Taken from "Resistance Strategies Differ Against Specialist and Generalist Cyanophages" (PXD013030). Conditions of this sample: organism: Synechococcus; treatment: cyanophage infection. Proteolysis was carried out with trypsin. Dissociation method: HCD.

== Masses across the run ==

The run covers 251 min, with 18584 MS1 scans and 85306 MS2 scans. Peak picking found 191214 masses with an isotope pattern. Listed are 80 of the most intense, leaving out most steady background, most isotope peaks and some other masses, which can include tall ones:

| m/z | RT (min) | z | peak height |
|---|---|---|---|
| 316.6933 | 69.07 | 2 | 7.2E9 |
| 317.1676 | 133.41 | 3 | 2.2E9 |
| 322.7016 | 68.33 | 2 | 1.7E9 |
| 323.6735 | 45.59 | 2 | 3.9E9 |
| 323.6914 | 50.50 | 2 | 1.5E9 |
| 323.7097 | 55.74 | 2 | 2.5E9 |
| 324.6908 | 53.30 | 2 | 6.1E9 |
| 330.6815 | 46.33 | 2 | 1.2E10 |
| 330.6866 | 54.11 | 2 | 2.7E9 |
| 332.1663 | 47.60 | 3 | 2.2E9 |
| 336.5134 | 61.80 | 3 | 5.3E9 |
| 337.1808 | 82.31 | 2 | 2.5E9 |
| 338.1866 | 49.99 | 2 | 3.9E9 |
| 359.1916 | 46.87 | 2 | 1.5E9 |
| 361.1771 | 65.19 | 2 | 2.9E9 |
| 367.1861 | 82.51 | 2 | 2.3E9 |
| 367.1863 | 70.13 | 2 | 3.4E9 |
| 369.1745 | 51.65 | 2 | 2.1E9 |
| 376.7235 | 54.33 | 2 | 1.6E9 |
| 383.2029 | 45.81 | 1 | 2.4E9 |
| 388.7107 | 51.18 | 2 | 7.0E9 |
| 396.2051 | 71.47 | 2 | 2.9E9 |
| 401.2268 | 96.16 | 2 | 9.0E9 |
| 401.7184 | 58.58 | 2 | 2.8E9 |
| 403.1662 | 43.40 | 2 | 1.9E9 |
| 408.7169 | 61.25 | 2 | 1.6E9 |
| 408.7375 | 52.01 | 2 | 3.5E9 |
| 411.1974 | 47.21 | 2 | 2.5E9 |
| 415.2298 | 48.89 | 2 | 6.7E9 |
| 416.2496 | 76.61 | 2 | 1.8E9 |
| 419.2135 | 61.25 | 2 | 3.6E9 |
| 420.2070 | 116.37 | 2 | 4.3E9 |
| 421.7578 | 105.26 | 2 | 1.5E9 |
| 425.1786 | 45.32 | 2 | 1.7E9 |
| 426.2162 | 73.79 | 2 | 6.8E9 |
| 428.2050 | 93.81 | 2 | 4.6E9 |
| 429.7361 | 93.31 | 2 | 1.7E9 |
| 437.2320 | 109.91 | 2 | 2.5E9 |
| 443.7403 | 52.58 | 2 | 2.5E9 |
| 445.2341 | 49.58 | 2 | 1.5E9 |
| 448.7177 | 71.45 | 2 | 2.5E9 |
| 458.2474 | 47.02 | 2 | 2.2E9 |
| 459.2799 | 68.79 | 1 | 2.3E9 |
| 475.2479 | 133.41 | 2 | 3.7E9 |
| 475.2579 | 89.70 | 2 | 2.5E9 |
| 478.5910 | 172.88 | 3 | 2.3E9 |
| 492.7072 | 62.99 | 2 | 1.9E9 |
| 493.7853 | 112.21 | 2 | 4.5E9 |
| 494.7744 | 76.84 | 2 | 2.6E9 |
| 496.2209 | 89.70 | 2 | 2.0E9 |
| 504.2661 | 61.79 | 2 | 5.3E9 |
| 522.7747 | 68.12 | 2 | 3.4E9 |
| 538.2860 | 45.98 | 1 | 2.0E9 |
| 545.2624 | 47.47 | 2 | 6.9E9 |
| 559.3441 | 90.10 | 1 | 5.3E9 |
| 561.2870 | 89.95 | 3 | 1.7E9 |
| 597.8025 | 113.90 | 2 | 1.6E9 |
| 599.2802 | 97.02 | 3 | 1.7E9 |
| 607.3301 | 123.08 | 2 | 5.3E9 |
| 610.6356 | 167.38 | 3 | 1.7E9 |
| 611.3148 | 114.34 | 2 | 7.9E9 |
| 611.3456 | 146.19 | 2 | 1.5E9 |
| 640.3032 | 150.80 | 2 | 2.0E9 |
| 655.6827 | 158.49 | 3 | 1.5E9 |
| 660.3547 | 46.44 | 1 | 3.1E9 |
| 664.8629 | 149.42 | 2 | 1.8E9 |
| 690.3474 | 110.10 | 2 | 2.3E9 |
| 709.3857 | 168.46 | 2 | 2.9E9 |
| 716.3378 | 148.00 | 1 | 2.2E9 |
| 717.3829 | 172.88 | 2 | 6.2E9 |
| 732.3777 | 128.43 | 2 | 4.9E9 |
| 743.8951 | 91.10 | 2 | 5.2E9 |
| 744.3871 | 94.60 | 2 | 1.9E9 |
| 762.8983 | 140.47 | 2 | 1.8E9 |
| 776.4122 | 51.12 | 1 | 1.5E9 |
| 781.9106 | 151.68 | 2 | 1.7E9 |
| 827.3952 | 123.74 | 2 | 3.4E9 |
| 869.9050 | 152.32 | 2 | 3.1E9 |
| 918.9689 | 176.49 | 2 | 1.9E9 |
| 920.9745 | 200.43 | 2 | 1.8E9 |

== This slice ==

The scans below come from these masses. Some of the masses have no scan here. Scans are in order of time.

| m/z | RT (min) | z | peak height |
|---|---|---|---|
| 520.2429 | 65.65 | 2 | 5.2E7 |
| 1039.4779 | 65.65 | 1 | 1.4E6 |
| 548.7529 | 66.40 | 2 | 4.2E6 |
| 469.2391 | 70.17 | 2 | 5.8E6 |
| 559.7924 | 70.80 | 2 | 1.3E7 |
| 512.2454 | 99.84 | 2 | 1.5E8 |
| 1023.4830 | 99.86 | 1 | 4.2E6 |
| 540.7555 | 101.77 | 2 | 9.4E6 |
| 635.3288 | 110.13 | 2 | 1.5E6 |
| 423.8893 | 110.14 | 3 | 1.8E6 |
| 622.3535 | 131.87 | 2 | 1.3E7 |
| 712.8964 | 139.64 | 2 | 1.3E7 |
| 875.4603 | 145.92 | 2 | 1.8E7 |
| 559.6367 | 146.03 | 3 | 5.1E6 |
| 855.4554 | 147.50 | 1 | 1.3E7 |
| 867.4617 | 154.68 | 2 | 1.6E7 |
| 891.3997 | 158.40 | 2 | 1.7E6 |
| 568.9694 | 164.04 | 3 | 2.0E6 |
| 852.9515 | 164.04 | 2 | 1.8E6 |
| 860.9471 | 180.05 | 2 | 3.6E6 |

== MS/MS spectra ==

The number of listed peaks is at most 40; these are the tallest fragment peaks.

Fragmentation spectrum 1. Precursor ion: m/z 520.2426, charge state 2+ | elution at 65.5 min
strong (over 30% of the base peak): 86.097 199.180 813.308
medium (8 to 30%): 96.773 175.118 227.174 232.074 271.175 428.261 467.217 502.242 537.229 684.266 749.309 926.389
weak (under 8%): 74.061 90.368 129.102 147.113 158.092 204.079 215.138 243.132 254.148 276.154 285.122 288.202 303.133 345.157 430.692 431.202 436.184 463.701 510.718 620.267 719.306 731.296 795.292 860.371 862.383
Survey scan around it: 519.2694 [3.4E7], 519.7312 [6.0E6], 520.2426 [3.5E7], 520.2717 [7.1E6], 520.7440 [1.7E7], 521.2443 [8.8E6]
Best hit: LLEM[+15.9949]TC[+57.0215]EK
Match confidence: 0.99
Annotation:
147.113: y1
276.154: y2
436.184: y3
537.229: y4
684.266: y5
813.308: y6
926.389: y7
463.701: y7^2
227.174: b2
129.102: y1-H2O
620.267: y5-CH4SO
749.309: y6-CH4SO
795.292: y6-H2O
199.180: a2
215.138: int LE-CO
243.132: int LE
74.061: imm(T)
86.097: imm(L/I)

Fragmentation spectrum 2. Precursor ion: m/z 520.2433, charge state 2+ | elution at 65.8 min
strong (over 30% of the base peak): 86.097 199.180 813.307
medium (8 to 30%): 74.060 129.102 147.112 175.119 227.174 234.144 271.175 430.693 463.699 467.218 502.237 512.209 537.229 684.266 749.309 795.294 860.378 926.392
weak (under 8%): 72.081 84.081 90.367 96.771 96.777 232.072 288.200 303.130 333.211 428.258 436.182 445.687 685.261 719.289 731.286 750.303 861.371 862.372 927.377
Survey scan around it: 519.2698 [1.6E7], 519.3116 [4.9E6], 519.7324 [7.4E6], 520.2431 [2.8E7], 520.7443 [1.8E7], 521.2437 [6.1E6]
Same precursor as scan 1 and at about the same time. The peaks in common include scan 1's b2, y1, y3, y4, y5, y6, y7 and y7^2.
Best hit: LLEM[+15.9949]TC[+57.0215]EK
Match confidence: 0.99
Annotation:
147.112: y1
436.182: y3
537.229: y4
684.266: y5
813.307: y6
926.392: y7
463.699: y7^2
227.174: b2
129.102: y1-H2O
749.309: y6-CH4SO
795.294: y6-H2O
199.180: a2
74.060: imm(T)
84.081: imm(K-NH3)
86.097: imm(L/I)

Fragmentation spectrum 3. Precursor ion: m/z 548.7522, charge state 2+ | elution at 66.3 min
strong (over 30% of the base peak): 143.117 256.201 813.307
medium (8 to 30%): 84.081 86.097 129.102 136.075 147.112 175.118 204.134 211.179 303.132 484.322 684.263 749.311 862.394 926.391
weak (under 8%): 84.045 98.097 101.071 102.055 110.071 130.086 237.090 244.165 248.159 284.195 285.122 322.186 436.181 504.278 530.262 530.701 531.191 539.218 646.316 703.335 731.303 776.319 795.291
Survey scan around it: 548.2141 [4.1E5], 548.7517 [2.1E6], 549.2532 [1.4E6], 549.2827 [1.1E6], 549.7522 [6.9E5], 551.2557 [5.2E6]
Compared with scan 2, this peptide measures about 57.02 Da heavier. Shared peaks include that scan's y1, y3, y5, y6 and y7. Moved by the same mass: scan 2's b2 to 284.195.
Best hit: [+57.0215]-LLEM[+15.9949]TC[+57.0215]EK
Match confidence: 0.75
Annotation:
147.112: y1
436.181: y3
684.263: y5
813.307: y6
926.391: y7
284.195: b2
129.102: y1-H2O
130.086: y1-NH3
749.311: y6-CH4SO
795.291: y6-H2O
862.394: y7-CH4SO
143.117: a1
256.201: a2
84.045: imm(E-H2O)
84.081: imm(K-NH3)
86.097: imm(L/I)
102.055: imm(E)

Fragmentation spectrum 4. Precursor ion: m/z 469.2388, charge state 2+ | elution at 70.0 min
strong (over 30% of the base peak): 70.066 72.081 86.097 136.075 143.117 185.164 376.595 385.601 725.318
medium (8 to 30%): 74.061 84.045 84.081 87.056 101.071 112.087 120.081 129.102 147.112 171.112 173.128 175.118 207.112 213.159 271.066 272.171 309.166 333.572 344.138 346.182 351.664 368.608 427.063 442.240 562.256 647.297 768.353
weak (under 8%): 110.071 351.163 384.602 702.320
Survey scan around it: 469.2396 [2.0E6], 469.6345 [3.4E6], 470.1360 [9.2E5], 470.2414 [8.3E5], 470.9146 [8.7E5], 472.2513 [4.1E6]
Best hit: LVYSEGNR
Match confidence: 0.95
Annotation:
175.118: y1
346.182: y3
562.256: y5
725.318: y6
213.159: b2
185.164: a2
72.081: imm(V)
84.045: imm(E-H2O)
86.097: imm(L/I)
87.056: imm(N)
112.087: imm(R-NH3)
136.075: imm(Y)

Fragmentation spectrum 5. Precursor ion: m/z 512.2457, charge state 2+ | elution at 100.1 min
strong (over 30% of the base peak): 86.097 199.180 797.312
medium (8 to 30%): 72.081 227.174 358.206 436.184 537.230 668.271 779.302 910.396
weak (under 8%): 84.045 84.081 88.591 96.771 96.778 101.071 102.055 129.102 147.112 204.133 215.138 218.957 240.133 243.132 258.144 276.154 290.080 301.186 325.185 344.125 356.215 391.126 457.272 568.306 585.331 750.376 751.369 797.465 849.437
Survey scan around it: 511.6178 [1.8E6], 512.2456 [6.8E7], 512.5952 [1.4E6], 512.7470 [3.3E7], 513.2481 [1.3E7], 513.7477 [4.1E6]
Relative to scan 1, the neutral mass is about 15.99 Da lighter. Shared peaks include scan 1's b2, y1, y2, y3 and y4. Shifted by that mass: that scan's y5 to 668.271, y6 to 797.312, y7 to 910.396.
Best hit: LLEMTC[+57.0215]EK
Match confidence: 0.99
Annotation:
147.112: y1
276.154: y2
436.184: y3
537.230: y4
668.271: y5
797.312: y6
910.396: y7
227.174: b2
356.215: b3
129.102: y1-H2O
258.144: y2-H2O
779.302: y6-H2O
199.180: a2
215.138: int LE-CO
243.132: int LE
290.080: int C[+57.0215]E
391.126: int TC[+57.0215]E
84.045: imm(E-H2O)
84.081: imm(K-NH3)
86.097: imm(L/I)
102.055: imm(E)

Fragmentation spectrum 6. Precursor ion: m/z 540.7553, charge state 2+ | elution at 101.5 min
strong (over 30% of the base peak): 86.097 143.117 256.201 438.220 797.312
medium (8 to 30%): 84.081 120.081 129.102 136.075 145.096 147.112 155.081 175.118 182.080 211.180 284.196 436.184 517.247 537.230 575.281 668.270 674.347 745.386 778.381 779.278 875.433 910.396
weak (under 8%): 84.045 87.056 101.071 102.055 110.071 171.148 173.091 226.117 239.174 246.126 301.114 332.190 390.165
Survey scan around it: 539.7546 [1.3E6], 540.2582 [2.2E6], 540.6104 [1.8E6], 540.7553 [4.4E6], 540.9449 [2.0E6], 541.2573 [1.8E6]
Compared with scan 5, this peptide measures about 57.02 Da heavier. Shared peaks include scan 5's y1, y3, y4, y5, y6 and y7. Moved by the same mass: scan 5's b2 to 284.196.
Best hit: [+57.0215]-LLEMTC[+57.0215]EK
Match confidence: 0.80
Annotation:
147.112: y1
436.184: y3
537.230: y4
668.270: y5
797.312: y6
910.396: y7
284.196: b2
129.102: y1-H2O
143.117: a1
256.201: a2
84.045: imm(E-H2O)
84.081: imm(K-NH3)
86.097: imm(L/I)
102.055: imm(E)

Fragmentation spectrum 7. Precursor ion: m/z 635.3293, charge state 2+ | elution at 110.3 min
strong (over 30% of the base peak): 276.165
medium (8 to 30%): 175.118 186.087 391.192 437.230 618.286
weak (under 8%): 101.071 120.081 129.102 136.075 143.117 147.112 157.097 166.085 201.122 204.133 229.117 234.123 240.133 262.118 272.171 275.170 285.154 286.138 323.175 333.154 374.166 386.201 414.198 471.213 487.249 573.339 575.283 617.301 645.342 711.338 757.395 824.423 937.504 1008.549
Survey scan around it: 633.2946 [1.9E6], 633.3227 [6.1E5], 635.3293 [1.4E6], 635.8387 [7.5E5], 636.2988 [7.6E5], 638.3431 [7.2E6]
Best hit: NFAIISHPDAGK
Match confidence: 0.99
Annotation:
147.112: y1
204.133: y2
275.170: y3
487.249: y5
711.338: y7
824.423: y8
937.504: y9
1008.549: y10
262.118: b2
333.154: b3
129.102: y1-H2O
234.123: a2
120.081: imm(F)

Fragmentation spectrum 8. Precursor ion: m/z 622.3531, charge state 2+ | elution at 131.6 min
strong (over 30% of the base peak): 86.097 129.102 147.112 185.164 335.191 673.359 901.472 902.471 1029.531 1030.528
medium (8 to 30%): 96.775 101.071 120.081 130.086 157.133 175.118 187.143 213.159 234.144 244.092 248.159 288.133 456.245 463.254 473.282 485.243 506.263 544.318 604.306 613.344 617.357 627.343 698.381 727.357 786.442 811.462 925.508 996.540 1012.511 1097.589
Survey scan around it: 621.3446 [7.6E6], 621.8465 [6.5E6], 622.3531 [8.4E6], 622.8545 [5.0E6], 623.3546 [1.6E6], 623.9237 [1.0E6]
Best hit: LRLEDAINATK
Match confidence: 0.80
Not ruled out: LRIEDALNATK, 0.15
Annotation, taking the likeliest candidate:
147.112: y1
248.159: y2
617.357: y6
627.343: b5
698.381: b6
811.462: b7
925.508: b8
463.254: b8^2
996.540: b9
1097.589: b10
129.102: y1-H2O
130.086: y1-NH3
613.344: precursor-H2O^2
86.097: imm(L/I)

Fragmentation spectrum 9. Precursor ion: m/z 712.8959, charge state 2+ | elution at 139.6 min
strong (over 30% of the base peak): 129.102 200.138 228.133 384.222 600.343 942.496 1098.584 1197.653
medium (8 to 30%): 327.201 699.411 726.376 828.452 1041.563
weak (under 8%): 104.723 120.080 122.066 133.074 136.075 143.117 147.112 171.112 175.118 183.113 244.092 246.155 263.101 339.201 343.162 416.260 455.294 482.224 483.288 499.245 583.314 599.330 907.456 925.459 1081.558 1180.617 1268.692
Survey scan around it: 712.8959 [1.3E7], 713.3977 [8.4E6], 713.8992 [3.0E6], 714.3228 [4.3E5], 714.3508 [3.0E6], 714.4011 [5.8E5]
Best hit: [+57.0215]-VAVGVNEVPSGLAR
Match confidence: 0.85
Annotation:
175.118: y1
246.155: y2
416.260: y4
600.343: y6
699.411: y7
828.452: y8
942.496: y9
1041.563: y10
1098.584: y11
1197.653: y12
599.330: y12^2
1268.692: y13
228.133: b2
327.201: b3
384.222: b4
483.288: b5
726.376: b7
583.314: y6-NH3
1081.558: y11-NH3
1180.617: y12-NH3
129.102: a1
200.138: a2
455.294: a5
143.117: int AV-CO
171.112: int AV
244.092: int NE
343.162: int VNE

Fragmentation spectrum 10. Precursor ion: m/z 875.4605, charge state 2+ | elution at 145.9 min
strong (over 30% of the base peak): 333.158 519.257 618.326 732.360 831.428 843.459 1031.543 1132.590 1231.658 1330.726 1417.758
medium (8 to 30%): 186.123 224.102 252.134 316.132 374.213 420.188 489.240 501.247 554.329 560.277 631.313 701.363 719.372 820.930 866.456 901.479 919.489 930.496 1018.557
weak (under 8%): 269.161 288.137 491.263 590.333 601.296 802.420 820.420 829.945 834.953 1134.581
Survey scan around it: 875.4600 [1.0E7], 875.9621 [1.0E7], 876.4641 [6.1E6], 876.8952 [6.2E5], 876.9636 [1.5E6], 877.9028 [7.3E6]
Best hit: M[+15.9949]K[+57.0215]SVVTTVVTAADAAGR
Match confidence: 0.65
Not ruled out: [+57.0215]-M[+15.9949]KSVVTTVVTAADAAGR, 0.25
Annotation, taking the likeliest candidate:
374.213: y4
489.240: y5
560.277: y6
631.313: y7
732.360: y8
831.428: y9
930.496: y10
1031.543: y11
1132.590: y12
1231.658: y13
1330.726: y14
1417.758: y15
333.158: b2
420.188: b3
519.257: b4
618.326: b5
719.372: b6
820.420: b7
919.489: b8
1018.557: b9
269.161: b2-CH4SO
316.132: b2-NH3
501.247: b4-H2O
554.329: b5-CH4SO
601.296: b5-NH3
701.363: b6-H2O
901.479: b8-H2O
491.263: a4
590.333: a5
843.459: precursor-CH4SO^2
866.456: precursor-H2O^2

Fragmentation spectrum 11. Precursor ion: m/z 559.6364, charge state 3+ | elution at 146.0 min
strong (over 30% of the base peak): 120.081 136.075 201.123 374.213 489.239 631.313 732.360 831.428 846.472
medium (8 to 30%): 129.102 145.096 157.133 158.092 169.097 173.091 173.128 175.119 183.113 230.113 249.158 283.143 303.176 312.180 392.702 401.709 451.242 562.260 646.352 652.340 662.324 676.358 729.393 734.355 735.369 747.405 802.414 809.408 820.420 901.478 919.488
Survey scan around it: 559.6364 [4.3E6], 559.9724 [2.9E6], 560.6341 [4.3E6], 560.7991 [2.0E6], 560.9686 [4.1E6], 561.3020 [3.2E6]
Best hit: MKSVVTTVVTAADAAGR
Match confidence: 0.99
Annotation:
175.119: y1
303.176: y3
374.213: y4
489.239: y5
631.313: y7
732.360: y8
831.428: y9
646.352: b6
747.405: b7
846.472: b8
158.092: y1-NH3
729.393: b7-H2O
145.096: int TA-CO
173.091: int TA
173.128: int VT-CO
183.113: int VT-H2O
201.123: int VT

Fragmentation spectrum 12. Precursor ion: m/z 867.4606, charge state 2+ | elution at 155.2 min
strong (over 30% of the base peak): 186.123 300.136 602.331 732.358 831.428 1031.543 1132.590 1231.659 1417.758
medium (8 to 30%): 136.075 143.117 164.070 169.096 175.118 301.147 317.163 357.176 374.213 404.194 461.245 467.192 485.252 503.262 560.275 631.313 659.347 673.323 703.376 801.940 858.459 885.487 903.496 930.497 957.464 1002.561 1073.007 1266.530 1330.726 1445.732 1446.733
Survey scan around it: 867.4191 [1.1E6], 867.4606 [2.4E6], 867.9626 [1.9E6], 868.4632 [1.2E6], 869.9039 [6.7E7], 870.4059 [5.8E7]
Relative to scan 11, the neutral mass is about 57.02 Da heavier. Recurring here: that scan's y1, y4, y7, y8 and y9. Moved by the same mass: scan 11's b6 to 703.376, b8 to 903.496.
Best hit: MK[+57.0215]SVVTTVVTAADAAGR
Match confidence: 0.70
Not ruled out: [+57.0215]-MKSVVTTVVTAADAAGR, 0.05
Annotation, taking the likeliest candidate:
175.118: y1
374.213: y4
560.275: y6
631.313: y7
732.358: y8
831.428: y9
930.497: y10
1031.543: y11
1132.590: y12
1231.659: y13
1330.726: y14
1417.758: y15
801.940: y16^2
317.163: b2
404.194: b3
503.262: b4
602.331: b5
703.376: b6
903.496: b8
1002.561: b9
300.136: b2-NH3
485.252: b4-H2O
885.487: b8-H2O
858.459: precursor-H2O^2

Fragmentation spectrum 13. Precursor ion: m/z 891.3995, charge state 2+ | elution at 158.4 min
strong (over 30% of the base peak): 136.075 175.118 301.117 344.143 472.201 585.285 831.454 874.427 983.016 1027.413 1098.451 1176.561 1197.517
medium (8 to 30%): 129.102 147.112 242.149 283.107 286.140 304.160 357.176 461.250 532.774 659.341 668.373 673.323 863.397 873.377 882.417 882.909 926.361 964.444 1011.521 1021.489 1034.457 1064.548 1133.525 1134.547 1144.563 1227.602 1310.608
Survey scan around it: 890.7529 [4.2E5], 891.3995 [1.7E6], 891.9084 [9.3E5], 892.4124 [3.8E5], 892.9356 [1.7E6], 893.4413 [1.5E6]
Best hit: DDLQIVATC[+57.0215]M[+15.9949]SLDER
Match confidence: 0.90
Annotation:
175.118: y1
304.160: y2
926.361: y7
1027.413: y8
1098.451: y9
1197.517: y10
1310.608: y11
344.143: b3
472.201: b4
585.285: b5
1034.457: y9-CH4SO
1133.525: y10-CH4SO
357.176: int DLQ

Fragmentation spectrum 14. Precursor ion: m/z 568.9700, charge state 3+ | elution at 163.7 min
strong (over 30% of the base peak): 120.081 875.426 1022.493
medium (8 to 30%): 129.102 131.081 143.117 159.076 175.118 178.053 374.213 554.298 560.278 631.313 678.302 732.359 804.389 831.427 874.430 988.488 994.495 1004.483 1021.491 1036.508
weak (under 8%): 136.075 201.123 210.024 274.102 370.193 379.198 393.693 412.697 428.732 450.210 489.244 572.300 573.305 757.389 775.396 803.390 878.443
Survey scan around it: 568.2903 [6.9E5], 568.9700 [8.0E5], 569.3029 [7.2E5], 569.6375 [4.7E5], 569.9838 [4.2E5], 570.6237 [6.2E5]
Best hit: MKS[+27.9949]VVTTVVTAADAAGR
Match confidence: 0.50
Not ruled out: [+27.9949]-MKSVVTTVVTAADAAGR, 0.20; MK[+27.9949]SVVTTVVTAADAAGR, 0.15
Annotation, taking the likeliest candidate:
175.118: y1
374.213: y4
489.244: y5
560.278: y6
631.313: y7
732.359: y8
831.427: y9
573.305: b5
775.396: b7
757.389: b7-H2O
379.198: b7-H2O^2
428.732: b8-H2O^2

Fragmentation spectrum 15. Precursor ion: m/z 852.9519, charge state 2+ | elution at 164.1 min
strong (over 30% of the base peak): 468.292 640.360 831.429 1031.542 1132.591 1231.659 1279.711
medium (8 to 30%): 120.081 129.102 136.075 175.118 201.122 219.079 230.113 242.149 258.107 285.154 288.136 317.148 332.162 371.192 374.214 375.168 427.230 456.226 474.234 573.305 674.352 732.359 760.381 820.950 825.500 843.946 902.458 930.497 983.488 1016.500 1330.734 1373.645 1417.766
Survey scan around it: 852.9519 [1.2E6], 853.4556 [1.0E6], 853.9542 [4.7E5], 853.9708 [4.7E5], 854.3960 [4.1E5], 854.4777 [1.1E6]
Against scan 11, the neutral mass is about 28.00 Da heavier. Recurring here: that scan's y1, y4, y8 and y9. Shifted by that mass: that scan's b6 to 674.352.
Best hit: MK[+27.9949]SVVTTVVTAADAAGR
Match confidence: 0.60
Not ruled out: [+27.9949]-MKSVVTTVVTAADAAGR, 0.25
Annotation, taking the likeliest candidate:
175.118: y1
374.214: y4
732.359: y8
831.429: y9
930.497: y10
1031.542: y11
1132.591: y12
1231.659: y13
1330.734: y14
1417.766: y15
288.136: b2
375.168: b3
474.234: b4
573.305: b5
674.352: b6
456.226: b4-H2O
843.946: precursor-H2O^2
201.122: int VT
258.107: int AAD

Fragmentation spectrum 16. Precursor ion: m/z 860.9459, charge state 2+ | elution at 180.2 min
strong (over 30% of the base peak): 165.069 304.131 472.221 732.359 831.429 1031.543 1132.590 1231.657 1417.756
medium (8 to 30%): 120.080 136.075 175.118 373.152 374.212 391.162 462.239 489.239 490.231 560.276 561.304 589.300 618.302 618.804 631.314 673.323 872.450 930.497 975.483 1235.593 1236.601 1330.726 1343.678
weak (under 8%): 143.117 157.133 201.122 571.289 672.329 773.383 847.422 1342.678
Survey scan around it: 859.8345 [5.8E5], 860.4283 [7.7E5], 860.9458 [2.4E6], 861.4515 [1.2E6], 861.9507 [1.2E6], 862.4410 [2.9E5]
Relative to scan 11, this peptide measures about 43.99 Da heavier. Shared peaks include scan 11's y1, y4, y5, y7, y8 and y9.
Best hit: M[+15.9949]K[+27.9949]SVVTTVVTAADAAGR
Match confidence: 0.85
Annotation:
175.118: y1
374.212: y4
489.239: y5
560.276: y6
631.314: y7
732.359: y8
831.429: y9
930.497: y10
1031.543: y11
1132.590: y12
1231.657: y13
1330.726: y14
1417.756: y15
304.131: b2
391.162: b3
490.231: b4
589.300: b5
373.152: b3-H2O
472.221: b4-H2O
571.289: b5-H2O
672.329: b6-H2O
673.323: b6-NH3
773.383: b7-H2O
872.450: b8-H2O
462.239: a4
561.304: a5
201.122: int VT

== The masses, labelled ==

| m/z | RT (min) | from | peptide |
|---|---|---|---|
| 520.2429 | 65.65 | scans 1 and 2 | LLEM[+15.9949]TC[+57.0215]EK |
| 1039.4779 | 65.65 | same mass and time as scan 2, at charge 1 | LLEM[+15.9949]TC[+57.0215]EK |
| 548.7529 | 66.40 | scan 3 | [+57.0215]-LLEM[+15.9949]TC[+57.0215]EK (uncertain) |
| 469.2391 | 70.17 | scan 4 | LVYSEGNR |
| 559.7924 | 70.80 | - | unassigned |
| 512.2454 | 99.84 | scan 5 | LLEMTC[+57.0215]EK |
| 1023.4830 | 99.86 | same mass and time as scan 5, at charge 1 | LLEMTC[+57.0215]EK |
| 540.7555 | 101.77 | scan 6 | [+57.0215]-LLEMTC[+57.0215]EK (uncertain) |
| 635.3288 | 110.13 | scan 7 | NFAIISHPDAGK |
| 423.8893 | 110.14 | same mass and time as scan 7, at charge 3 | NFAIISHPDAGK |
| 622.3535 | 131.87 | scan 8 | LRLEDAINATK (I or L uncertain) |
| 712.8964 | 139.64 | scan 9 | [+57.0215]-VAVGVNEVPSGLAR |
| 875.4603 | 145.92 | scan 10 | M[+15.9949]K[+57.0215]SVVTTVVTAADAAGR (site uncertain) |
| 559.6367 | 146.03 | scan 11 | MKSVVTTVVTAADAAGR |
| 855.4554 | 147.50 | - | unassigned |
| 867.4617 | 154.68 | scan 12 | MK[+57.0215]SVVTTVVTAADAAGR (uncertain) |
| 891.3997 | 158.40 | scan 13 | DDLQIVATC[+57.0215]M[+15.9949]SLDER |
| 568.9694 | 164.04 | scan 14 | MKS[+27.9949]VVTTVVTAADAAGR (site uncertain) |
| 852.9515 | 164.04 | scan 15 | MK[+27.9949]SVVTTVVTAADAAGR (site uncertain) |
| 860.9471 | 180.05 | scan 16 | M[+15.9949]K[+27.9949]SVVTTVVTAADAAGR |